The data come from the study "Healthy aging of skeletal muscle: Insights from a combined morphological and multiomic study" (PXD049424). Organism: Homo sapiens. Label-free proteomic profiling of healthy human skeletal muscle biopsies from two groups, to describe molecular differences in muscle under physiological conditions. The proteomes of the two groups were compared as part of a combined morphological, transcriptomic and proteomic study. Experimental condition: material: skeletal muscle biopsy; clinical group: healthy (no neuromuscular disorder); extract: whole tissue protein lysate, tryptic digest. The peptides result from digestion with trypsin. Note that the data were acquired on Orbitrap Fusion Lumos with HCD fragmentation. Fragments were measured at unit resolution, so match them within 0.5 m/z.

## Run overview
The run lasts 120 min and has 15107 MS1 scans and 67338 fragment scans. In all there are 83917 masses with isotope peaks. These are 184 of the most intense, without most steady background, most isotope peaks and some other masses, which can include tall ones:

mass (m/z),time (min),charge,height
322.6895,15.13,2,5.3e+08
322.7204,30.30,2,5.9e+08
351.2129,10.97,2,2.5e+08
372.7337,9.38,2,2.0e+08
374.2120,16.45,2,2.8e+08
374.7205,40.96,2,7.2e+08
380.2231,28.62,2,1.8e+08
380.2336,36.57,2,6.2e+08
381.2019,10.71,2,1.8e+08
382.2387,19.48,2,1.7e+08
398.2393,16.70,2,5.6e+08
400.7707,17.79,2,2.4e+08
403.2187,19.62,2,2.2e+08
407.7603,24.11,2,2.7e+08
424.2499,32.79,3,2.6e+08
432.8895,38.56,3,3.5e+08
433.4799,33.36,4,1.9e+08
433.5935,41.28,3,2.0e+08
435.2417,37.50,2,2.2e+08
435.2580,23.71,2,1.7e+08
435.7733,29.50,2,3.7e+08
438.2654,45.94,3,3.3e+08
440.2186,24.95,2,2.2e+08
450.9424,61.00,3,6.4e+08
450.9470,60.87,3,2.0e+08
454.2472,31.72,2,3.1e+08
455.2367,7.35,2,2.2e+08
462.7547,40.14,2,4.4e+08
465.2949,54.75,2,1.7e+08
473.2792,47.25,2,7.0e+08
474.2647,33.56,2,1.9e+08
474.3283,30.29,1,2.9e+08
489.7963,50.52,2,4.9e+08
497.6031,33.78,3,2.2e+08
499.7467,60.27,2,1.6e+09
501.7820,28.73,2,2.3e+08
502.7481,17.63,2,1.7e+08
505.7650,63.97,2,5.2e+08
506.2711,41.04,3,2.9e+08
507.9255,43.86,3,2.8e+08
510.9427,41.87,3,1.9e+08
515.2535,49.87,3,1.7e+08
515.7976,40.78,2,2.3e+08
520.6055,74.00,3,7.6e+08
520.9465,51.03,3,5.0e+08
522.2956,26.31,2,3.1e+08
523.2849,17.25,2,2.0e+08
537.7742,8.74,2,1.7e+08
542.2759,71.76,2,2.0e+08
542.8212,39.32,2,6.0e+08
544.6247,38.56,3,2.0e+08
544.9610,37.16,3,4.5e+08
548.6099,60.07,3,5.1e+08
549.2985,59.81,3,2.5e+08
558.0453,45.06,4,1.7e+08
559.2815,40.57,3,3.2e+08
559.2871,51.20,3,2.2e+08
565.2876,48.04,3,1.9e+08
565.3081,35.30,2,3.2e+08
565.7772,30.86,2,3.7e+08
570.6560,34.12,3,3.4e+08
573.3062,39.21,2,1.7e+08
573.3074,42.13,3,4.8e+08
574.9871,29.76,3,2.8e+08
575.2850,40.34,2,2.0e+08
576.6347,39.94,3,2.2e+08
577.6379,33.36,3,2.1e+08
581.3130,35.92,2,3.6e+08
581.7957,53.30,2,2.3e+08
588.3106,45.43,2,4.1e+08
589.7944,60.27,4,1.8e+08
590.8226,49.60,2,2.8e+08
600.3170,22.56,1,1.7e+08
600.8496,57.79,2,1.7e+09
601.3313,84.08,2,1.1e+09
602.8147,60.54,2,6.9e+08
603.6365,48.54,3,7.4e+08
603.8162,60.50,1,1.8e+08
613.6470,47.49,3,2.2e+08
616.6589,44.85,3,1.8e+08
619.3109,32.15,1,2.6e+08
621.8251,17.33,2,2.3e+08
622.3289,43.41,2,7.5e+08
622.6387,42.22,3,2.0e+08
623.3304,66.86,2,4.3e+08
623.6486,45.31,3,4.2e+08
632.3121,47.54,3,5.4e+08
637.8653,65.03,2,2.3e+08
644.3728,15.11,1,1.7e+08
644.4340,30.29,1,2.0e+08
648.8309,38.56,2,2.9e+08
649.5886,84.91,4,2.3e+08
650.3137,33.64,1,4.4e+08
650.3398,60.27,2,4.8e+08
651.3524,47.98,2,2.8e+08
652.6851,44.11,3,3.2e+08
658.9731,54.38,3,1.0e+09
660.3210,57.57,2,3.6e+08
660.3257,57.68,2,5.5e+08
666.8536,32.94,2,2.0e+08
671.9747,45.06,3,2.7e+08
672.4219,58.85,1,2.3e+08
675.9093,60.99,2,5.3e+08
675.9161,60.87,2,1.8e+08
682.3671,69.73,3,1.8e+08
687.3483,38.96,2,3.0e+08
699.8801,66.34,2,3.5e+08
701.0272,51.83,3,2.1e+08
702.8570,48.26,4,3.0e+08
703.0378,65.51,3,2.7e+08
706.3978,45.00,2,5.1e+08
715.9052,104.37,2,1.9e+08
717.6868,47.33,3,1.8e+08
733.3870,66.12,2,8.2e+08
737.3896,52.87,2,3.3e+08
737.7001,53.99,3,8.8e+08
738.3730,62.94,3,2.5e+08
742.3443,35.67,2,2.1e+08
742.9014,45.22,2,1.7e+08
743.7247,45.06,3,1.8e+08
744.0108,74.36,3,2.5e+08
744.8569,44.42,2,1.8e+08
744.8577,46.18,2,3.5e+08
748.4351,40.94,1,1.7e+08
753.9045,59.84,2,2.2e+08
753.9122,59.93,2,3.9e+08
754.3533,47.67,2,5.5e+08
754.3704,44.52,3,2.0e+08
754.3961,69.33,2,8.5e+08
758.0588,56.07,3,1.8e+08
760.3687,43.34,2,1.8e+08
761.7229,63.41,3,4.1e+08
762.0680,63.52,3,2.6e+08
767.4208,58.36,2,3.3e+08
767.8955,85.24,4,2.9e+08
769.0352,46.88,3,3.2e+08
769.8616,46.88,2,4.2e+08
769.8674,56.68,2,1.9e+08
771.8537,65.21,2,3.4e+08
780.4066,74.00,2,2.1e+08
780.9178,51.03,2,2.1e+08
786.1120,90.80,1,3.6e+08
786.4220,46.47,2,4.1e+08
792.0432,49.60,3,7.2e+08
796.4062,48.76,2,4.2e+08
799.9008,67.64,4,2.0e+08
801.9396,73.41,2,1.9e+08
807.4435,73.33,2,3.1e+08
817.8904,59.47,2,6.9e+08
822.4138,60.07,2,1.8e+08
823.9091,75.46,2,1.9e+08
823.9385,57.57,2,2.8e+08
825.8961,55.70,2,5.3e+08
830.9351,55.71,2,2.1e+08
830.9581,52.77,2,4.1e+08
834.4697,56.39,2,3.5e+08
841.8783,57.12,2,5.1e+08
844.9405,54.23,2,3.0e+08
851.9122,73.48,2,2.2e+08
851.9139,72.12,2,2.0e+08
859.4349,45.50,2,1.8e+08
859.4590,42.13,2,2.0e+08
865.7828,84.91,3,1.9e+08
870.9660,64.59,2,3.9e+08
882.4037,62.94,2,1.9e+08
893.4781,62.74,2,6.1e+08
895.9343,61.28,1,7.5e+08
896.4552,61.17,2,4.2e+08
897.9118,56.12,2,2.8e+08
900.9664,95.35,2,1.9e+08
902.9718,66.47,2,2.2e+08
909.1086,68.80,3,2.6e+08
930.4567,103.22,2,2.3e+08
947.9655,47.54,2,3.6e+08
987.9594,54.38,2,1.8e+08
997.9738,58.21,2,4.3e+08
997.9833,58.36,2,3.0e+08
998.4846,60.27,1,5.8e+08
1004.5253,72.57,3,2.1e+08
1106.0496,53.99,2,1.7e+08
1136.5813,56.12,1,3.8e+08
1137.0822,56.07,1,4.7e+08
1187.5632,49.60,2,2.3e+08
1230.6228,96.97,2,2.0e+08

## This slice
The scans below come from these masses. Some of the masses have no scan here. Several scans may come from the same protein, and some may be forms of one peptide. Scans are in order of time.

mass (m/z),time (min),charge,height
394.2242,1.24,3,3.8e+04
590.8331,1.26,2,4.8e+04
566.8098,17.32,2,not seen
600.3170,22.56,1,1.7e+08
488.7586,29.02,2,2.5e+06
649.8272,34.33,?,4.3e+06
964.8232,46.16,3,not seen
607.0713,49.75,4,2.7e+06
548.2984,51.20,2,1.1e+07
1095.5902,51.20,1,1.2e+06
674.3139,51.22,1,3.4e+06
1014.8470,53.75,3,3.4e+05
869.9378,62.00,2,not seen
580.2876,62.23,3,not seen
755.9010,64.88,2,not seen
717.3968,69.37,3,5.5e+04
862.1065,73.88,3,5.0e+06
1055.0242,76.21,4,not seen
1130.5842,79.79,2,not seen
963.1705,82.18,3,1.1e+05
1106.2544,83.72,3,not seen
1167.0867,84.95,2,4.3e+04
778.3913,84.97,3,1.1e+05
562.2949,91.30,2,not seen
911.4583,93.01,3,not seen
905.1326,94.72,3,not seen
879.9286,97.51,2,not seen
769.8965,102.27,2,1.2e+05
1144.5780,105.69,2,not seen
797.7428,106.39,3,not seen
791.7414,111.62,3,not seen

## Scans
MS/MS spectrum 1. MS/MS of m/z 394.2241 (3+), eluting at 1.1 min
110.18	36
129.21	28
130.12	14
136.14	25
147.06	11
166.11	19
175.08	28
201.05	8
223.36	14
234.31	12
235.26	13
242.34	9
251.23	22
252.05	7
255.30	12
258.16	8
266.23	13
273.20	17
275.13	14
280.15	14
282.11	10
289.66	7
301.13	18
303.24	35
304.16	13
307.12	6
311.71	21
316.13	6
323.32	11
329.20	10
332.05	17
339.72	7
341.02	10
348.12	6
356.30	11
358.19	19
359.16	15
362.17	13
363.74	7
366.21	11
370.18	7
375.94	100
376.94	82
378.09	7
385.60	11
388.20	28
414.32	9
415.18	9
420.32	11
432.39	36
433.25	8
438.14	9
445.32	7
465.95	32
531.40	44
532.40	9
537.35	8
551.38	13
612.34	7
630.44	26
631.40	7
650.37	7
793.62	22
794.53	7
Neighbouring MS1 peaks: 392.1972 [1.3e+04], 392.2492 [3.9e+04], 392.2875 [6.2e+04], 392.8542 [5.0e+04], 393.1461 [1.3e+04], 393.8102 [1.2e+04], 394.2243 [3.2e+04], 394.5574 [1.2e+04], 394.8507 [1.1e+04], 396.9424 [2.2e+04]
First choice: IHHYVVEKR (prob. 99%)
Source protein: Titin (TTN, Q8WZ42)
Annotated peaks: 531.40 [y4], 432.39 [y3], 110.18 [Imm-H], 303.24 [y2], 465.95 [y7^2+], 175.08 [y1], 630.44 [y5], 136.14 [Imm-Y], 251.23 [b2], 793.62 [y6], 266.23 [y4^2+], 551.38 [b4], 366.21 [b6-18^2+], 532.40 [y4 isotope], 414.32 [y3-18], 433.25 [y3 isotope], 370.18 [b3-18], 631.40 [y5 isotope], 612.34 [y5-18], 794.53 [y6 isotope], 650.37 [b5]

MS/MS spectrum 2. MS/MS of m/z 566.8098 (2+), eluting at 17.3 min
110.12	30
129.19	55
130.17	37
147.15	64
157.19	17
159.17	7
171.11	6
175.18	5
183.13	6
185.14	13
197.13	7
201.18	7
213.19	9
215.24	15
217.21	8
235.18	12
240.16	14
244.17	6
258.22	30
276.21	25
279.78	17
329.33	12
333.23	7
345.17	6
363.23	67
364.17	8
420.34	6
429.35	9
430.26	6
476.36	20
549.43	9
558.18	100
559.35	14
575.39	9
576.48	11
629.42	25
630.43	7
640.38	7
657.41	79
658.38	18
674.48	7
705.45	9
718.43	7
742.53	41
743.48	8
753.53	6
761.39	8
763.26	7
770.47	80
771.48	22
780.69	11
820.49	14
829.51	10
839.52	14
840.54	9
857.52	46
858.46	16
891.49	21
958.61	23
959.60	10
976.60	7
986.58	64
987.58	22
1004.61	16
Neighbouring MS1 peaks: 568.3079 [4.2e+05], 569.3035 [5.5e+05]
First choice: RSWQVISEK (prob. 99%)
Source protein: Titin (TTN, Q8WZ42)
Annotated peaks: 558.18 [precursor-18^2+], 770.47 [b6], 657.41 [b5], 363.23 [y3], 147.15 [y1], 986.58 [b8], 129.19 [a1], 857.52 [b7], 258.22 [y2-18], 276.21 [y2], 629.42 [a5], 958.61 [a8 or y8-18], 771.48 [b6 isotope], 987.58 [b8 isotope], 476.36 [y4], 658.38 [b5 isotope], 858.46 [b7 isotope], 839.52 [b7-18], 329.33 [b5^2+], 829.51 [a7], 840.54 [b7-18 isotope], 429.35 [b7^2+], 575.39 [y5], 364.17 [y3 isotope], 159.17 [Imm-W], 976.60 [y8], 640.38 [b5-17], 753.53 [b6-17], 430.26 [b3], 345.17 [y3-18], 244.17 [b2]

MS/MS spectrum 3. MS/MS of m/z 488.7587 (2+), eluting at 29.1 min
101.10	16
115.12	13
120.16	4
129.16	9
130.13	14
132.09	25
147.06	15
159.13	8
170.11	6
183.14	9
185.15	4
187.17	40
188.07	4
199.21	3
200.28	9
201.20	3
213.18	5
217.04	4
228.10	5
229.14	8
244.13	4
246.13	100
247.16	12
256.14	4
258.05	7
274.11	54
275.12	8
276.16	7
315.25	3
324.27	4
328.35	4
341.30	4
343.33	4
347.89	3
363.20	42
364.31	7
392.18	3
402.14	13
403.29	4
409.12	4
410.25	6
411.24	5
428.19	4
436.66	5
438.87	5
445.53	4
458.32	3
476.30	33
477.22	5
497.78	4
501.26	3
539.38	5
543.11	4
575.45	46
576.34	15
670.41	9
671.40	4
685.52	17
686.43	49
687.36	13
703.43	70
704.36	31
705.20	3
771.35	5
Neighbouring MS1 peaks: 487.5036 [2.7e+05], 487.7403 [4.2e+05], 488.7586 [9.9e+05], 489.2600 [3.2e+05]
Against scan 2, the neutral mass is about 156.10 Da lighter. Recurring here: that scan's y1, y2, y3, y4 and y5. Shifted by that mass: that scan's b3 to 274.11 (b2 here), b5 to 501.26 (b4 here).
First choice: SWQVISEK (prob. 99%)
Source protein: Titin (TTN, Q8WZ42)
Annotated peaks: 246.13 [a2], 703.43 [y6], 274.11 [b2], 686.43 [y6-17], 575.45 [y5], 363.20 [y3], 476.30 [y4], 704.36 [y6 isotope], 576.34 [y5 isotope], 147.06 [y1], 130.13 [y1-17], 402.14 [b3], 687.36 [y6-17 isotope], 129.16 [y1-18], 159.13 [Imm-W], 364.31 [y3 isotope], 276.16 [y2], 477.22 [y4 isotope], 403.29 [b3 isotope], 256.14 [b2-18], 501.26 [b4], 458.32 [y4-18]

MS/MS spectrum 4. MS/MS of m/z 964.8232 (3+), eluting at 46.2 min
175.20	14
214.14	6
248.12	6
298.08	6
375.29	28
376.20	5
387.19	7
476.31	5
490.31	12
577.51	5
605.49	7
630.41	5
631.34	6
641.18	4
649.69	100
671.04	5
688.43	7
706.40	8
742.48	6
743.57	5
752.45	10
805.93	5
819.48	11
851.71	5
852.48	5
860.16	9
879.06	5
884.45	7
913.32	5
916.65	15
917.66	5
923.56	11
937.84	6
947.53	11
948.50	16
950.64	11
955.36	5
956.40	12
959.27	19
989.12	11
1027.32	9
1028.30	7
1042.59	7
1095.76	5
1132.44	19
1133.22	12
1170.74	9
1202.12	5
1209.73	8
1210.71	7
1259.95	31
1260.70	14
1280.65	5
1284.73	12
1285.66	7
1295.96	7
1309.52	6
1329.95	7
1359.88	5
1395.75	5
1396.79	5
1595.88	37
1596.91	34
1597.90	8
First choice: (fo)-ASEASRPIMAQNPVDAPGRPEVTDVTR (prob. 50%); else AS(fo)EASRPIMAQNPVDAPGRPEVTDVTR (prob. 20%)
Source protein: Titin (TTN, Q8WZ42), if the peptide is right
Annotated peaks, assuming the first: 649.69 [y12^2+], 1595.88 [b15], 1596.91 [b15 isotope], 1259.95 [b24^2+], 375.29 [y3], 1132.44 [y21^2+], 959.27 [precursor-18^3+], 916.65 [y8], 175.20 [y1], 1284.73 [b12], 490.31 [y4], 989.12 [b19^2+], 819.48 [y7], 860.16 [y24^3+], 1170.74 [b11], 1027.32 [y19^2+], 1209.73 [y11-17], 1210.71 [y11-17 isotope], 1285.66 [b12 isotope], 387.19 [b4], 1042.59 [b10], 1309.52 [b25^2+], 1395.75 [y13-17], 917.66 [y8 isotope], 630.41 [b6], 1202.12 [b23^2+], 1359.88 [b26^2+], 376.20 [y3 isotope], 1396.79 [y13-17 isotope]

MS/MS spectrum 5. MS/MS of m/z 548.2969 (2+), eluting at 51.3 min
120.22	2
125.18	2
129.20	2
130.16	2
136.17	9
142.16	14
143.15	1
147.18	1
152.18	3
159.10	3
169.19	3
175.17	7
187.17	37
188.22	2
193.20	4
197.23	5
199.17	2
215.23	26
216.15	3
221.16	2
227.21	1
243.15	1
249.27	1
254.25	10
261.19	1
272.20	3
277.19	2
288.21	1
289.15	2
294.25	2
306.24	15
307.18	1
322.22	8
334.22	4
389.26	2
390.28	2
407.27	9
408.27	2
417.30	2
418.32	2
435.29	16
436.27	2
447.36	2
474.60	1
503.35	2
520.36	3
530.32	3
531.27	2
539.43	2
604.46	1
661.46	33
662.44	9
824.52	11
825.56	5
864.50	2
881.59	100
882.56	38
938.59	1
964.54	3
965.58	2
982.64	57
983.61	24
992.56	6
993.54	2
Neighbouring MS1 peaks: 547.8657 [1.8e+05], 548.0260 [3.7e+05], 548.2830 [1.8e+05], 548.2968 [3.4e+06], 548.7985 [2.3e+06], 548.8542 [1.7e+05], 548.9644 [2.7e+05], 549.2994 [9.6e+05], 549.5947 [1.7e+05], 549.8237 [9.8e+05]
First choice: ITGYLLEMR (prob. 99%)
Source protein: Titin (TTN, Q8WZ42)
Annotated peaks: 881.59 [y7], 982.64 [y8], 882.56 [y7 isotope], 187.17 [a2], 661.46 [y5], 215.23 [b2], 983.61 [y8 isotope], 435.29 [y3 or b4], 306.24 [y2], 824.52 [y6], 254.25 [b3-18], 136.17 [Imm-Y], 407.27 [a4], 662.44 [y5 isotope], 175.17 [y1], 825.56 [y6 isotope], 197.23 [b2-18], 964.54 [y8-18], 272.20 [b3], 520.36 [a5], 289.15 [y2-17]

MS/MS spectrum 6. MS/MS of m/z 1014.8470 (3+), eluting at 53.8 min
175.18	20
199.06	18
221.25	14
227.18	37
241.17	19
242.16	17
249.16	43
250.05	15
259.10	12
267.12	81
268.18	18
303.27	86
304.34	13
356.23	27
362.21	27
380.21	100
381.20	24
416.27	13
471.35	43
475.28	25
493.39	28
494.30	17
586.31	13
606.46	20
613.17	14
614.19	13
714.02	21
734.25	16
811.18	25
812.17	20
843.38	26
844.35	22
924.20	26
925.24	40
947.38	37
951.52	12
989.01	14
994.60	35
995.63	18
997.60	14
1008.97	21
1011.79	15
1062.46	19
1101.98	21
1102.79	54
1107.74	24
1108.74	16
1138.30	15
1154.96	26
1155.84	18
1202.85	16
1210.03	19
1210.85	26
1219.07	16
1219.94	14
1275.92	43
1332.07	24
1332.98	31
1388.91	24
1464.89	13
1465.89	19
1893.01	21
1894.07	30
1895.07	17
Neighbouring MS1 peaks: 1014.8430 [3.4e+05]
First choice: EHIIIQWTKPESDGGN(deam)EISNYLVDKR (prob. 65%); else EHIIIQWTKPESDGGNEISN(deam)YLVDKR (prob. 10%)
Source protein: Titin (TTN, Q8WZ42), if the peptide is right
Annotated peaks, assuming the first: 380.21 [b3], 303.27 [y2], 267.12 [b2], 1275.92 [y22^2+], 249.16 [b2-18], 947.38 [y17^2+], 994.60 [y8], 1894.07 [y17], 493.39 [b4], 362.21 [b3-18], 1154.96 [y20^2+], 475.28 [b4-18], 1388.91 [y24^2+], 381.20 [b3 isotope], 1332.07 [y23^2+], 1107.74 [y9], 1008.97 [precursor-18^3+], 175.18 [y1], 606.46 [b5], 1465.89 [y13], 1062.46 [y19^2+], 995.63 [y8 isotope], 1895.07 [y17 isotope], 1108.74 [y9 isotope], 1219.07 [y21^2+], 1011.79 [y18^2+]

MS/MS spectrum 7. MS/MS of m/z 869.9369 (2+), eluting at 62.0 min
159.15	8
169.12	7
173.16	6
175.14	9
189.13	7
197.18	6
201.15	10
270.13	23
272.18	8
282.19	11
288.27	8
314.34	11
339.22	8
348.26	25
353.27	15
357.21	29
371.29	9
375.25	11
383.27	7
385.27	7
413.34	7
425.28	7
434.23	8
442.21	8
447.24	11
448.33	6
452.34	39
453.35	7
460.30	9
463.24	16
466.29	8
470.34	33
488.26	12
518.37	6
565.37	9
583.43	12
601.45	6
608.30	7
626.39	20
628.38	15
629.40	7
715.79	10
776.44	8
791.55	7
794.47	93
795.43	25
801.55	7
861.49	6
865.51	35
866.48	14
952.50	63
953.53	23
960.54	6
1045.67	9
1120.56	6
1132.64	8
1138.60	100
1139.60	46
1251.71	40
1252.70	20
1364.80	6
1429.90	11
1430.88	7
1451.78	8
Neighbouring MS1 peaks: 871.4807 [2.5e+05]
First choice: STVSLIWSAPAYDGGSK (prob. 99%)
Source protein: Titin (TTN, Q8WZ42)
Annotated peaks: 1138.60 [y11], 794.47 [y8], 952.50 [y10], 1139.60 [y11 isotope], 1251.71 [y12], 865.51 [y9], 470.34 [b5-18], 357.21 [b4-18], 348.26 [y4], 795.43 [y8 isotope], 270.13 [b3-18], 953.53 [y10 isotope], 626.39 [y6], 1252.70 [y12 isotope], 463.24 [y5], 866.48 [y9 isotope], 488.26 [b5], 583.43 [b6-18], 375.25 [b4], 460.30 [a5], 288.27 [b3], 159.15 [Imm-W], 1451.78 [y14], 608.30 [y6-18], 189.13 [b2], 601.45 [b6], 1364.80 [y13], 1120.56 [y11-18]

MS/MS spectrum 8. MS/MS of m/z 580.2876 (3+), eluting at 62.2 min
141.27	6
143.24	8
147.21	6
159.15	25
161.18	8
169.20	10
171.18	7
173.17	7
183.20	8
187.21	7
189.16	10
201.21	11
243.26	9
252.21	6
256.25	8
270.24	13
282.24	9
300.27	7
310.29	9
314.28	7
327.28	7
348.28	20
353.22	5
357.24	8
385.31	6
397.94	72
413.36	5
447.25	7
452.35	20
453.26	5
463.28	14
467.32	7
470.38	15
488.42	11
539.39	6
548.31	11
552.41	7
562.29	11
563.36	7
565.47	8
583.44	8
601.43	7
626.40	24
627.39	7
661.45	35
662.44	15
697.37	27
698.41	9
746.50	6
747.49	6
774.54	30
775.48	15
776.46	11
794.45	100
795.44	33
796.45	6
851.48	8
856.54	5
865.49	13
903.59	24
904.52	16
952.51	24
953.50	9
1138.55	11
The same neutral mass as scan 7, at another charge and at about the same time. The peaks in common include scan 7's b6, y4, y5, y6, y8, y9, y10 and y11.
First choice: STVSLIWSAPAYDGGSK (prob. 90%)
Source protein: Titin (TTN, Q8WZ42)
Annotated peaks: 794.45 [y8], 397.94 [y8^2+], 795.44 [y8 isotope], 697.37 [y7], 159.15 [Imm-W], 952.51 [y10], 626.40 [y6], 348.28 [y4], 470.38 [b5-18], 463.28 [y5], 865.49 [y9], 270.24 [b3-18], 548.31 [b11-18^2+], 1138.55 [y11], 488.42 [b5], 189.16 [b2], 698.41 [y7 isotope], 953.50 [y10 isotope], 161.18 [a2], 583.44 [b6-18], 357.24 [b4-18], 601.43 [b6], 627.39 [y6 isotope], 171.18 [b2-18], 147.21 [y1], 856.54 [b8-18]

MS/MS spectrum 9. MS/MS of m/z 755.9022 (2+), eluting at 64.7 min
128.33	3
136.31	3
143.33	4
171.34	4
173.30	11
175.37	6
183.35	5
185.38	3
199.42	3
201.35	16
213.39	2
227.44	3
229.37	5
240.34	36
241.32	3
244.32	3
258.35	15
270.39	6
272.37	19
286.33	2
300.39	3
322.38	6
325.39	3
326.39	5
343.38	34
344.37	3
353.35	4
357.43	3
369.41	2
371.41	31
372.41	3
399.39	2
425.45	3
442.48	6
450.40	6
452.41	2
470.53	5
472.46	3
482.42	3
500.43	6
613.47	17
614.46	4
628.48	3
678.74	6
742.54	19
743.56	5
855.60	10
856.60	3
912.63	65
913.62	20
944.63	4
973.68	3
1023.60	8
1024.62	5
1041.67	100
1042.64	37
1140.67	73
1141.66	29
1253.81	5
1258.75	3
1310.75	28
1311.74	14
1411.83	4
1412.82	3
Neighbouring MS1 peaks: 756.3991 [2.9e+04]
First choice: VTGLVEGLEYQFR (prob. 99%)
Source protein: Titin (TTN, Q8WZ42)
Annotated peaks: 1041.67 [y8], 1140.67 [y9], 912.63 [y7], 1042.64 [y8 isotope], 240.34 [b3-18], 343.38 [a4], 371.41 [b4], 1141.66 [y9 isotope], 1310.75 [y11], 913.62 [y7 isotope], 742.54 [y5], 613.47 [y4], 201.35 [b2], 258.35 [b3], 1311.74 [y11 isotope], 173.30 [a2], 855.60 [y6], 1023.60 [y8-18], 322.38 [y2], 442.48 [a5], 175.37 [y1], 450.40 [y3], 743.56 [y5 isotope], 470.53 [b5], 1253.81 [y10], 183.35 [b2-18], 353.35 [b4-18], 1411.83 [y12], 614.46 [y4 isotope], 372.41 [b4 isotope], 856.60 [y6 isotope], 136.31 [Imm-Y], 1412.82 [y12 isotope], 452.41 [b5-18]

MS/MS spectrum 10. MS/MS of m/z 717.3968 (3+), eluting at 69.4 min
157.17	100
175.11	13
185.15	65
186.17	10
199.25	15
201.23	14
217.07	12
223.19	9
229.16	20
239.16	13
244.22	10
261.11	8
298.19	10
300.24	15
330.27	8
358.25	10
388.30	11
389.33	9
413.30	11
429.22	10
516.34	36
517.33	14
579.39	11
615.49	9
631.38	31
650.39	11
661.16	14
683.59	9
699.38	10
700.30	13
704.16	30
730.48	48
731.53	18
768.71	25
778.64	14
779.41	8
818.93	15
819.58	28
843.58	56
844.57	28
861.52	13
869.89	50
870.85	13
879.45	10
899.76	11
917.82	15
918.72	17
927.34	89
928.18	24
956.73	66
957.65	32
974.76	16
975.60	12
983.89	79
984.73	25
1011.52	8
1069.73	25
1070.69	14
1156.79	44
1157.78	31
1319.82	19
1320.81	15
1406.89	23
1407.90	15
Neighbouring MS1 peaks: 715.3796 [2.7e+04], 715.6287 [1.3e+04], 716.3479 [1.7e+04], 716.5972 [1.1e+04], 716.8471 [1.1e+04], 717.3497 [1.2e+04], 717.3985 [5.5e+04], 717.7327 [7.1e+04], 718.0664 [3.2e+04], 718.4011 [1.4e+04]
First choice: AIIDTTESYSLLIVDKVNR (prob. 99%)
Source protein: Titin (TTN, Q8WZ42)
Annotated peaks: 157.17 [a2 or y1-18], 927.34 [y16^2+], 983.89 [y17^2+], 956.73 [y8], 185.15 [b2], 843.58 [y7], 869.89 [y15^2+], 730.48 [y6], 1156.79 [y10], 516.34 [y4], 957.65 [y8 isotope], 631.38 [y5], 1157.78 [y10 isotope], 704.16 [y12^2+], 844.57 [y7 isotope], 768.71 [y13^2+], 1069.73 [y9], 1406.89 [y12], 1319.82 [y11], 731.53 [y6 isotope], 974.76 [y17-18^2+], 1407.90 [y12 isotope], 818.93 [y14^2+], 1320.81 [y11 isotope], 1070.69 [y9 isotope], 517.33 [y4 isotope], 175.11 [y1], 413.30 [b4], 388.30 [y3], 298.19 [b3], 615.49 [b6]

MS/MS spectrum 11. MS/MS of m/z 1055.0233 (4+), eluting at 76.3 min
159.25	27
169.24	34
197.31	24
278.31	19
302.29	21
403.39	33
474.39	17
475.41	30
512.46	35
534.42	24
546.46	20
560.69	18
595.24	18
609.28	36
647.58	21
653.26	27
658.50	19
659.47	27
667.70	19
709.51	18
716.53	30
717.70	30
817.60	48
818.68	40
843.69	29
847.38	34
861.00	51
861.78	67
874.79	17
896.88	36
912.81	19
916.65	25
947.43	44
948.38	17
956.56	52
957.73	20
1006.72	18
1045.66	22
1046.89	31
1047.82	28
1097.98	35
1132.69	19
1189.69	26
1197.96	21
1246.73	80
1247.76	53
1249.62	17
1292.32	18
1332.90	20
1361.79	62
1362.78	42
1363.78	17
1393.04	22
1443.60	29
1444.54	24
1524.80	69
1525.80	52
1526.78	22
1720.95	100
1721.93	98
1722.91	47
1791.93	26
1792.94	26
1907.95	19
First choice: IPGPPGKPVIYNVTSDGMSLTWDAPVYDGGSEVTGFHVEK (prob. 99%)
Source protein: Titin (TTN, Q8WZ42)
Annotated peaks: 1720.95 [y16], 1721.93 [y16 isotope], 1246.73 [y12], 1524.80 [y14], 861.78 [y24^3+], 1361.79 [y13], 1247.76 [y12 isotope], 1525.80 [y14 isotope], 861.00 [y16^2+], 817.60 [y7], 1362.78 [y13 isotope], 512.46 [y4], 1097.98 [y20^2+], 847.38 [b17^2+], 717.70 [b14^2+], 716.53 [y6], 1443.60 [y27^2+], 843.69 [b9], 659.47 [y5], 159.25 [Imm-W], 1791.93 [y17], 1792.94 [y17 isotope], 1189.69 [y11], 916.65 [y8], 1045.66 [y9], 1393.04 [y26^2+], 647.58 [b7], 1197.96 [y22^2+], 1332.90 [b13], 1132.69 [y10], 912.81 [b18^2+], 560.69 [b11^2+], 1249.62 [b24^2+]

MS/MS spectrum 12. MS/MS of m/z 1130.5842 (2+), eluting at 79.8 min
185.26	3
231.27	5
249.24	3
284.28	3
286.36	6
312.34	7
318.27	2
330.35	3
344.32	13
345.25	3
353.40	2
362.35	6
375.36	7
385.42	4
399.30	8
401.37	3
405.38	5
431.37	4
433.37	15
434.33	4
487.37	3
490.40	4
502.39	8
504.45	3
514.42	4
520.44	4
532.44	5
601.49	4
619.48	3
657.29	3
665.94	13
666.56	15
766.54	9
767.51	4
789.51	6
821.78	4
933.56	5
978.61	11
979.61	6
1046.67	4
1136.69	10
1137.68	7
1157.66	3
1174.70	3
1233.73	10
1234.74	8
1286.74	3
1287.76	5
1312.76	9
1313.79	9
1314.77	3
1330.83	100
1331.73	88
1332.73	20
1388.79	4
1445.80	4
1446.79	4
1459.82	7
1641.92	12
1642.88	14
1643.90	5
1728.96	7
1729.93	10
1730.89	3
First choice: FTLAVSPVDPPGTPDYIDVTR (prob. 99%)
Source protein: Titin (TTN, Q8WZ42)
Annotated peaks: 1330.83 [y12], 1331.73 [y12 isotope], 433.37 [b4], 1642.88 [y15 isotope], 344.32 [b3-18], 665.94 [y12^2+], 1641.92 [y15], 978.61 [y8], 1136.69 [y10], 1233.73 [y11], 1313.79 [y12-17], 766.54 [y6], 1312.76 [y12-18], 1234.74 [y11 isotope], 375.36 [y3], 1728.96 [y16], 1137.68 [y10 isotope], 362.35 [b3], 979.61 [y8 isotope], 405.38 [a4], 532.44 [b5], 231.27 [b2-18], 601.49 [b6-18], 1446.79 [y13 isotope], 434.33 [b4 isotope], 1445.80 [y13], 514.42 [b5-18], 767.51 [y6 isotope], 490.40 [y4], 504.45 [a5], 249.24 [b2], 619.48 [b6], 1314.77 [y12-17 isotope]

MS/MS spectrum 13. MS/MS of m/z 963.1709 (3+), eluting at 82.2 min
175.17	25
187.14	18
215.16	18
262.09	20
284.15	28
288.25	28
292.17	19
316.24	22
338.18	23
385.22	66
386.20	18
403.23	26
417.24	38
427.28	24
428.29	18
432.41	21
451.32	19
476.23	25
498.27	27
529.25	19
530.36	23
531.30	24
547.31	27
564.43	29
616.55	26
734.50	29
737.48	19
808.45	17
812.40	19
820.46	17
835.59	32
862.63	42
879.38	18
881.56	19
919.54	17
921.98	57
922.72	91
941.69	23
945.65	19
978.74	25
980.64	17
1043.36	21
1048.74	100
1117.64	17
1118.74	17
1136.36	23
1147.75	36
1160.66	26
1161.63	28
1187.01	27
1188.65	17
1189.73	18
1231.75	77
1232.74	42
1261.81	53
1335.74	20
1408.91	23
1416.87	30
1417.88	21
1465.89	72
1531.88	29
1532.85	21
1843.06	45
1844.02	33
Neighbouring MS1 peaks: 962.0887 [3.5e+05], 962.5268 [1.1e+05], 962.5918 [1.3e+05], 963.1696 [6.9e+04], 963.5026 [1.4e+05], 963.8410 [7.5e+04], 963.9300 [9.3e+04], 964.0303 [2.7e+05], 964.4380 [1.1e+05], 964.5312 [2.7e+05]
First choice: DSVTITWEIPTIDGGAPVNNYIVEKR (prob. 98%)
Source protein: Titin (TTN, Q8WZ42)
Annotated peaks: 1231.75 [y10], 385.22 [b4-18], 921.98 [y17^2+], 1843.06 [y17], 1232.74 [y10 isotope], 1844.02 [y17 isotope], 1416.87 [y13], 1531.88 [y14], 284.15 [b3-18], 498.27 [b5-18], 1187.01 [y21^2+], 616.55 [y10^2+], 403.23 [b4], 978.74 [y18^2+], 175.17 [y1], 531.30 [y4], 1136.36 [y20^2+], 1532.85 [y14 isotope], 1043.36 [y19^2+], 432.41 [y3], 1417.88 [y13 isotope], 386.20 [b4-18 isotope], 1117.64 [y9-17]

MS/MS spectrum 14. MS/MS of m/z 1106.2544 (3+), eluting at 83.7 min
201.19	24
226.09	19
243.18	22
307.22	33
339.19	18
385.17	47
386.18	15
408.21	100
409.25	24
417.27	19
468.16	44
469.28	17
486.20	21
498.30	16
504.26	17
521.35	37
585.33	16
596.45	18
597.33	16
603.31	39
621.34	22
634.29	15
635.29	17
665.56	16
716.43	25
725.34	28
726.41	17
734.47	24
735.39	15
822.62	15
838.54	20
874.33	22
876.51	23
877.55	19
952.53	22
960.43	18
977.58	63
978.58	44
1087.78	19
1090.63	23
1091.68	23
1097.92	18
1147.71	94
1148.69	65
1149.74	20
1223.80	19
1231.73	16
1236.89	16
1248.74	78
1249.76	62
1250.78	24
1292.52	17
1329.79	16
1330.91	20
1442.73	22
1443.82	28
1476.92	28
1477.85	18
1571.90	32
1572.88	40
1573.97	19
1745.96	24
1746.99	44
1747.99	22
First choice: EAFSSVIIKEPQIEPTADLTGITNQLITC(cam)K (prob. 99%)
Source protein: Titin (TTN, Q8WZ42)
Annotated peaks: 408.21 [y3], 1147.71 [y10], 1248.74 [y11], 1148.69 [y10 isotope], 977.58 [y8], 1249.76 [y11 isotope], 603.31 [b6-18], 521.35 [y4], 307.22 [y2], 1571.90 [b14], 1476.92 [y13], 716.43 [b7-18], 201.19 [b2], 1745.96 [y16], 734.47 [b7], 409.25 [y3 isotope], 1090.63 [y9], 876.51 [y7], 1442.73 [b13], 621.34 [b6], 417.27 [b4-18], 1477.85 [y13 isotope], 1292.52 [y23^2+], 504.26 [b5-18 or y4-17], 1231.73 [y11-17], 665.56 [b12^2+], 1329.79 [b12], 634.29 [y5]

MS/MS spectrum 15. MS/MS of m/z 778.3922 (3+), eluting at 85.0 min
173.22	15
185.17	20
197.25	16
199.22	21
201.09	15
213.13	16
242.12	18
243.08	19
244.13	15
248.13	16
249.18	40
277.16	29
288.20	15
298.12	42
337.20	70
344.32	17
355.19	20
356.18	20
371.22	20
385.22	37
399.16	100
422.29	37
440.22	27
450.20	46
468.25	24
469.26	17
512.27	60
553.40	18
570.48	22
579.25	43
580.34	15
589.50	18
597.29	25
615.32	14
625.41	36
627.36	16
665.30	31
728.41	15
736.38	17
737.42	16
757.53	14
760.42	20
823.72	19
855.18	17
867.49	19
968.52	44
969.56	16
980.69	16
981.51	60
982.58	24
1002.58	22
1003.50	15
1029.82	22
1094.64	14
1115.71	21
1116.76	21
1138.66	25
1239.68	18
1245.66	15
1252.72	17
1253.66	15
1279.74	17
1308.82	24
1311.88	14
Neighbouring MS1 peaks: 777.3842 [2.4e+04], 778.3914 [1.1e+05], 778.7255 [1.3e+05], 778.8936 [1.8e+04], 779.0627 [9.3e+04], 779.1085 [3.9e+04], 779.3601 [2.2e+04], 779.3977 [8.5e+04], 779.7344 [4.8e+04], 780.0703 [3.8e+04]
First choice: EPQIEPTADLTGITNQLITC(triox)K (prob. 90%)
Source protein: Titin (TTN, Q8WZ42)
Annotated peaks: 399.16 [y3], 337.20 [b3-18], 512.27 [y4], 981.51 [b9], 450.20 [b4-18], 968.52 [y8], 579.25 [b5-18], 298.12 [y2], 625.41 [y5], 1138.66 [y10], 597.29 [b5], 982.58 [b9 isotope], 468.25 [b4], 199.22 [a2], 355.19 [b3], 867.49 [y7], 589.50 [b11-18^2+], 1239.68 [y11], 1252.72 [b12], 736.38 [y6-17], 855.18 [b16^2+], 969.56 [y8 isotope], 1253.66 [b12 isotope]

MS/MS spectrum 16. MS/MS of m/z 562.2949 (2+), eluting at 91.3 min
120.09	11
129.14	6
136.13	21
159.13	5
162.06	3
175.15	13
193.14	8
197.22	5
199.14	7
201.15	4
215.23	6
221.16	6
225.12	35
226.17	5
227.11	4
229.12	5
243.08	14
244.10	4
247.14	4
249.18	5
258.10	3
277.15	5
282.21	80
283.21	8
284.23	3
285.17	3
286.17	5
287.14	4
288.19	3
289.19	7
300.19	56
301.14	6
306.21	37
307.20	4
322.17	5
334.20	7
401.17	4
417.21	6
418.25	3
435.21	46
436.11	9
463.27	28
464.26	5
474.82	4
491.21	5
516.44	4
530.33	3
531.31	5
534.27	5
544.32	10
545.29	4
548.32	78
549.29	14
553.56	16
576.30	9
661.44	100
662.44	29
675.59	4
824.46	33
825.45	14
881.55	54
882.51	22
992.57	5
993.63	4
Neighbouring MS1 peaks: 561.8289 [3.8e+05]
Compared with scan 5, this peptide measures about 28.00 Da heavier. The peaks in common include scan 5's y1, y2, y5, y6 and y7. Moved by the same mass: scan 5's b2 to 243.08, b3 to 300.19.
First choice: (fo)-ITGYLLEMR (prob. 90%)
Source protein: Titin (TTN, Q8WZ42)
Annotated peaks: 661.44 [y5], 282.21 [b3-18], 548.32 [y4], 300.19 [b3], 881.55 [y7], 435.21 [y3], 306.21 [y2], 225.12 [b2-18], 824.46 [y6], 662.44 [y5 isotope], 463.27 [b4], 882.51 [y7 isotope], 136.13 [Imm-Y], 553.56 [precursor-18^2+], 549.29 [y4 isotope], 825.45 [y6 isotope], 243.08 [b2], 175.15 [y1], 436.11 [y3 isotope], 576.30 [b5], 289.19 [y2-17], 417.21 [y3-18], 215.23 [a2], 464.26 [b4 isotope], 531.31 [y4-17], 530.33 [y4-18]

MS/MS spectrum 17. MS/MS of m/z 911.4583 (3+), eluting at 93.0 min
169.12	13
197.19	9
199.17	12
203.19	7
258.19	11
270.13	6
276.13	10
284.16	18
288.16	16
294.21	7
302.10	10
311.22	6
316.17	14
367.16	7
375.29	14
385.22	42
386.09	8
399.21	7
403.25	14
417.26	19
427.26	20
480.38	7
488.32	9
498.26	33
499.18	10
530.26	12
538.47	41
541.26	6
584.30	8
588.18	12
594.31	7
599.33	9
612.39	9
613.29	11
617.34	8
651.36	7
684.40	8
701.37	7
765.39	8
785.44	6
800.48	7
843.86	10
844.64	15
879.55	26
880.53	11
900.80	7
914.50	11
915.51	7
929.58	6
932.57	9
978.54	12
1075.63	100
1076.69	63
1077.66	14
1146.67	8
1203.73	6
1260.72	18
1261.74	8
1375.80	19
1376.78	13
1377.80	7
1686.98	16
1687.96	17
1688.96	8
First choice: DSVTITWEIPTIDGGAPVNNYIVEK selected as M+1 (prob. 40%)
Source protein: Titin (TTN, Q8WZ42), if the peptide is right
Annotated peaks: 1075.63 [y9], 1076.69 [y9 isotope], 385.22 [b4-18], 538.47 [y9^2+], 498.26 [b5-18], 879.55 [y7], 1375.80 [y13], 284.16 [b3-18], 1260.72 [y12], 1687.96 [y16 isotope], 1686.98 [y16], 403.25 [b4], 375.29 [y3], 1376.78 [y13 isotope], 978.54 [y8], 914.50 [b8-18], 258.19 [y2-18], 880.53 [y7 isotope], 499.18 [b5-18 isotope], 302.10 [b3], 276.13 [y2], 843.86 [y16^2+], 932.57 [b8], 488.32 [y4], 599.33 [b6-18], 765.39 [y6], 386.09 [b4-18 isotope], 617.34 [b6], 1146.67 [y10], 1261.74 [y12 isotope], 651.36 [y5], 900.80 [y17^2+], 915.51 [b8-18 isotope], 203.19 [b2], 785.44 [b7-18], 1203.73 [y11]

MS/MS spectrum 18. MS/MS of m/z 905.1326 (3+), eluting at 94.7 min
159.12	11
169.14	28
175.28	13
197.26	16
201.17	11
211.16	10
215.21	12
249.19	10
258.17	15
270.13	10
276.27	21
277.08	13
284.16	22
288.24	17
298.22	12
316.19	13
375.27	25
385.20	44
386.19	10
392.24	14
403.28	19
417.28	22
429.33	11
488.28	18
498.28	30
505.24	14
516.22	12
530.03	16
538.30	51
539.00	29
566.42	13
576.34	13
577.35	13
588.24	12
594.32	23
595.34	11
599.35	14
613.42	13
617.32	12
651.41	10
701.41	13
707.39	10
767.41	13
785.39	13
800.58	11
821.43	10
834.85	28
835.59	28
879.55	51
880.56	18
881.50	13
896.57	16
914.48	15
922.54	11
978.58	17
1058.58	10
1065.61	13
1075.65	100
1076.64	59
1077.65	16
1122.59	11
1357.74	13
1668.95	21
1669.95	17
First choice: unidentified

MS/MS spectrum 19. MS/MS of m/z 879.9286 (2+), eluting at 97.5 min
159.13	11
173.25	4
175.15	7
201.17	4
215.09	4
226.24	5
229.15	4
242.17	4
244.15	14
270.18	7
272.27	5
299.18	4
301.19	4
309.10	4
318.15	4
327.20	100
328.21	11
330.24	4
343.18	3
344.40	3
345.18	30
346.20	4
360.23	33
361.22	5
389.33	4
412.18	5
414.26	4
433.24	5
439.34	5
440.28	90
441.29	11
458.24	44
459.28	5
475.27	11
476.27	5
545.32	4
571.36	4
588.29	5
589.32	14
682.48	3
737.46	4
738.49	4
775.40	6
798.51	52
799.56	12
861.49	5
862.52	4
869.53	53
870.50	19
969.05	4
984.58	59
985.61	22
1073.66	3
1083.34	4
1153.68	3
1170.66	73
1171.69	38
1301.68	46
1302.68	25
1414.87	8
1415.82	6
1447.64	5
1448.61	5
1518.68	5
First choice: (fo)-GSATLMWDAPLLDGGAR (prob. 85%)
Source protein: Titin (TTN, Q8WZ42)
Annotated peaks: 327.20 [b4-18], 440.28 [b5-18], 1170.66 [y11], 984.58 [y10], 869.53 [y9], 798.51 [y8], 1301.68 [y12], 458.24 [b5], 1171.69 [y11 isotope], 360.23 [y4], 345.18 [b4], 1302.68 [y12 isotope], 985.61 [y10 isotope], 870.50 [y9 isotope], 244.15 [b3], 589.32 [b6], 799.56 [y8 isotope], 441.29 [b5-18 isotope], 475.27 [y5], 159.13 [Imm-W], 1414.87 [y13], 175.15 [y1], 1415.82 [y13 isotope], 775.40 [b7], 459.28 [b5 isotope], 361.22 [y4 isotope], 588.29 [y6], 226.24 [b3-18], 229.15 [y2-17], 173.25 [b2], 343.18 [y4-17]

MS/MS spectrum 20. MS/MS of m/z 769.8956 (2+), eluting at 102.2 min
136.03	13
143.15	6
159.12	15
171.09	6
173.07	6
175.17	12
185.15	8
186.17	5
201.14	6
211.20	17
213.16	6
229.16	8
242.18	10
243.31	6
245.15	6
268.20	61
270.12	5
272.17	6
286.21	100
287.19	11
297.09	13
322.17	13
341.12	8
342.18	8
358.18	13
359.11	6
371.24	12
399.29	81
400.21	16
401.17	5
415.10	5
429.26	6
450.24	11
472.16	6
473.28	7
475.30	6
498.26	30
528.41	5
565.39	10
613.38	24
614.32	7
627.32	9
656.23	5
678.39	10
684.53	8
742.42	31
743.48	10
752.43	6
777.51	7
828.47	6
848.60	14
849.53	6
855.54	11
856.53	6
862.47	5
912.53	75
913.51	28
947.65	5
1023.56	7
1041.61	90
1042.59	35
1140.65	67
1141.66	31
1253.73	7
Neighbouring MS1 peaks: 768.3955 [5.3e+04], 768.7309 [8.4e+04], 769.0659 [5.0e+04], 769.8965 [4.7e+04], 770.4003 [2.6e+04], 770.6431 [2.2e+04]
Relative to scan 9, this peptide measures about 27.99 Da heavier. Shared peaks include that scan's y3, y4, y5, y6, y7, y8, y9 and y10. Shifted by that mass: that scan's b2 to 229.16, b3 to 286.21, b4 to 399.29, b5 to 498.26.
First choice: (fo)-VTGLVEGLEYQFR (prob. 85%)
Source protein: Titin (TTN, Q8WZ42)
Annotated peaks: 286.21 [b3], 1041.61 [y8], 399.29 [b4], 912.53 [y7], 1140.65 [y9], 268.20 [b3-18], 1042.59 [y8 isotope], 742.42 [y5], 1141.66 [y9 isotope], 498.26 [b5], 913.51 [y7 isotope], 613.38 [y4], 211.20 [b2-18], 400.21 [b4 isotope], 136.03 [Imm-Y], 322.17 [y2], 175.17 [y1], 371.24 [a4], 450.24 [y3], 855.54 [y6], 743.48 [y5 isotope], 627.32 [b6], 684.53 [b7], 229.16 [b2], 1023.56 [y8-18], 1253.73 [y10], 614.32 [y4 isotope], 856.53 [y6 isotope], 201.14 [a2]

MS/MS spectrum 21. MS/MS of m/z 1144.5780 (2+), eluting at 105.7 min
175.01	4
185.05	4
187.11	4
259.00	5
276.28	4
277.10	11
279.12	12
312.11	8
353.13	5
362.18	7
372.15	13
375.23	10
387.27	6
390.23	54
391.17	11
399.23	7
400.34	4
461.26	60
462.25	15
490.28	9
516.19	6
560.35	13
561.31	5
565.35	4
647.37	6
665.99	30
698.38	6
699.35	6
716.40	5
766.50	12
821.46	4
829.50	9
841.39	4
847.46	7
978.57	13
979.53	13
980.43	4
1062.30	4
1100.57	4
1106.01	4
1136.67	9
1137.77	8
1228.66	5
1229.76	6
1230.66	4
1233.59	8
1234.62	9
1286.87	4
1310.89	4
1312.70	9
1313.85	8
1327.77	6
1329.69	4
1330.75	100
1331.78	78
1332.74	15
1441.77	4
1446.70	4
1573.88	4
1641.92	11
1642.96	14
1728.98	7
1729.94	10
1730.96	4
Against scan 12, this peptide measures about 27.99 Da heavier. The peaks in common include that scan's y6, y8, y10, y11, y12, y12^2+, y15 and y16. Shifted by that mass: that scan's b2 to 277.10, b3 to 390.23, b4 to 461.26, b5 to 560.35, b6 to 647.37.
First choice: (fo)-FTLAVSPVDPPGTPDYIDVTR (prob. 90%)
Source protein: Titin (TTN, Q8WZ42)
Annotated peaks: 1330.75 [y12], 1331.78 [y12 isotope], 461.26 [b4], 390.23 [b3], 665.99 [y12^2+], 462.25 [b4 isotope], 560.35 [b5], 978.57 [y8], 372.15 [b3-18], 766.50 [y6], 277.10 [b2], 391.17 [b3 isotope], 1641.92 [y15], 375.23 [y3], 1136.67 [y10], 1312.70 [y12-18], 490.28 [y4], 1233.59 [y11], 1313.85 [y12-18 isotope], 1137.77 [y10 isotope], 362.18 [a3], 1728.98 [y16], 647.37 [b6], 561.31 [b5 isotope], 716.40 [a7], 1310.89 [b13], 821.46 [y15^2+], 175.01 [y1], 276.28 [y2]

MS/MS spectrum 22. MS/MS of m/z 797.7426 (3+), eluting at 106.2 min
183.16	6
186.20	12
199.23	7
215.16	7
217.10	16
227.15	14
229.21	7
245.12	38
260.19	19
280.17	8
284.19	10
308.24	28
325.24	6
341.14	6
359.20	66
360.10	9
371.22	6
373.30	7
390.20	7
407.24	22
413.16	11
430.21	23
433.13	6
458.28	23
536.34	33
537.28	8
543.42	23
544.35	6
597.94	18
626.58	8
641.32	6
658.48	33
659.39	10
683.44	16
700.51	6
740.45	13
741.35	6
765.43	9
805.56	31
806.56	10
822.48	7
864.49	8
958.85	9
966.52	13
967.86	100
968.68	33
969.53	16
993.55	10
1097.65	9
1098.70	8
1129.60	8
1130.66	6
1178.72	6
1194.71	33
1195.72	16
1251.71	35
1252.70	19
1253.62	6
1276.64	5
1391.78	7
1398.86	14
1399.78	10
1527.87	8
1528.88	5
First choice: DENVPPIVEFGPEYFDGLIIK (prob. 99%)
Source protein: Titin (TTN, Q8WZ42)
Annotated peaks: 967.86 [y17^2+], 359.20 [b3], 245.12 [b2], 1251.71 [y11], 658.48 [y6], 1194.71 [y10], 805.56 [y7], 458.28 [b4], 543.42 [y5], 430.21 [a4], 1252.70 [y11 isotope], 260.19 [y2], 597.94 [y10^2+], 1195.72 [y10 isotope], 217.10 [a2], 1398.86 [y12], 227.15 [b2-18], 806.56 [y7 isotope], 659.39 [y6 isotope], 1399.78 [y12 isotope], 993.55 [b9], 765.43 [b7], 360.10 [b3 isotope], 1097.65 [y9], 1527.87 [y13], 864.49 [b8], 1098.70 [y9 isotope], 1129.60 [y20-18^2+], 626.58 [y11^2+], 373.30 [y3], 341.14 [b3-18], 544.35 [y5 isotope], 1528.88 [y13 isotope], 1276.64 [b12-18]

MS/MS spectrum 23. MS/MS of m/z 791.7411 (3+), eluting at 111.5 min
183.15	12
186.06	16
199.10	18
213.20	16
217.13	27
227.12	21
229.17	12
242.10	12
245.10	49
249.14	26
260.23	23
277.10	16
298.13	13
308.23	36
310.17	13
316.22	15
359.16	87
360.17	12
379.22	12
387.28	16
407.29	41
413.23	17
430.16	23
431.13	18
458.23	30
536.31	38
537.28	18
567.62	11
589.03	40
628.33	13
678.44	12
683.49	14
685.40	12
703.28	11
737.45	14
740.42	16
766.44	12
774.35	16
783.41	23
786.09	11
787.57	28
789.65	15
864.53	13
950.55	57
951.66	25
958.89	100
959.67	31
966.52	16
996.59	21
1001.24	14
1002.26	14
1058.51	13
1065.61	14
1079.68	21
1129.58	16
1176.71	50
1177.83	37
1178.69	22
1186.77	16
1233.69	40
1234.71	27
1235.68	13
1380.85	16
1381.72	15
Compared with scan 22, the neutral mass is about 18.00 Da lighter. Shared peaks include scan 22's b2, b3, b4, b8 and y2. Moved by the same mass, divided by the ion's charge: that scan's y7 to 787.57, y9 to 1079.68, y10 to 1176.71, y10^2+ to 589.03, y11 to 1233.69.
First choice: DENVPPIVEFGPEYFD(-h2o)GLIIK (prob. 80%)
Source protein: Titin (TTN, Q8WZ42), if the peptide is right
Annotated peaks: 958.89 [y17^2+], 359.16 [b3], 950.55 [y8], 1176.71 [y10], 245.10 [b2], 589.03 [y10^2+], 1233.69 [y11], 1177.83 [y10 isotope], 458.23 [b4], 787.57 [y7], 217.13 [a2], 1234.71 [y11 isotope], 951.66 [y8 isotope], 260.23 [y2], 227.12 [b2-18], 1079.68 [y9], 1129.58 [y20^2+], 1380.85 [y12], 1381.72 [y12 isotope], 1001.24 [b18^2+], 737.45 [a7], 864.53 [b8], 360.17 [b3 isotope], 786.09 [precursor-18^3+]

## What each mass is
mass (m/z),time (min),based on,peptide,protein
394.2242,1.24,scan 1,IHHYVVEKR,TTN
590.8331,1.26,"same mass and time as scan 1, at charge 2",IHHYVVEKR,TTN
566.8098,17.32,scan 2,RSWQVISEK,TTN
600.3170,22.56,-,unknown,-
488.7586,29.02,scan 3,SWQVISEK,TTN
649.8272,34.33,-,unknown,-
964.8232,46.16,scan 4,(fo)-ASEASRPIMAQNPVDAPGRPEVTDVTR (uncertain),"TTN, if the peptide is right"
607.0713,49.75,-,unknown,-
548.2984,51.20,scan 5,ITGYLLEMR,TTN
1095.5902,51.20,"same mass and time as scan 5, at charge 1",ITGYLLEMR,TTN
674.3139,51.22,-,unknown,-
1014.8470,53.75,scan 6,EHIIIQWTKPESDGGN(deam)EISNYLVDKR (uncertain),"TTN, if the peptide is right"
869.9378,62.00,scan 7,STVSLIWSAPAYDGGSK,TTN
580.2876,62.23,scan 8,STVSLIWSAPAYDGGSK,TTN
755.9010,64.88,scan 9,VTGLVEGLEYQFR,TTN
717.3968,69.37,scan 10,AIIDTTESYSLLIVDKVNR,TTN
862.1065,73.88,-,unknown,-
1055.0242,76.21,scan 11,IPGPPGKPVIYNVTSDGMSLTWDAPVYDGGSEVTGFHVEK,TTN
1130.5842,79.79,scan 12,FTLAVSPVDPPGTPDYIDVTR,TTN
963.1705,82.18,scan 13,DSVTITWEIPTIDGGAPVNNYIVEKR,TTN
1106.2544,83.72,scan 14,EAFSSVIIKEPQIEPTADLTGITNQLITC(cam)K,TTN
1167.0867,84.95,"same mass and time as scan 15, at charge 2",EPQIEPTADLTGITNQLITC(triox)K,TTN
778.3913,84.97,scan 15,EPQIEPTADLTGITNQLITC(triox)K,TTN
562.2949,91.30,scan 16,(fo)-ITGYLLEMR,TTN
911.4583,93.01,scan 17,DSVTITWEIPTIDGGAPVNNYIVEK selected as M+1 (only a guess),"TTN, if the peptide is right"
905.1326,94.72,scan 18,unknown,-
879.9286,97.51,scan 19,(fo)-GSATLMWDAPLLDGGAR,TTN
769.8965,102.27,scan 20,(fo)-VTGLVEGLEYQFR,TTN
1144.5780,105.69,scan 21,(fo)-FTLAVSPVDPPGTPDYIDVTR,TTN
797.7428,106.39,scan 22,DENVPPIVEFGPEYFDGLIIK,TTN
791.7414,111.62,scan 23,DENVPPIVEFGPEYFD(-h2o)GLIIK (uncertain),"TTN, if the peptide is right"

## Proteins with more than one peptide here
- Scans 1, 2, 3, 5, 7, 8, 9, 10, 11, 12, 13, 14, 15, 16, 19, 20, 21 and 22: 14 peptides of Titin (TTN, Q8WZ42). These scans cover residues 28683-28722, 28775-28795, 28878-28898, 29390-29415, 29420-29428, 29504-29512, 29558-29587, 29829-29841, 29880-29896, 30418-30436 and 30479-30504 of its 34350 residues. Scans 4, 6, 17 and 23 may belong here too.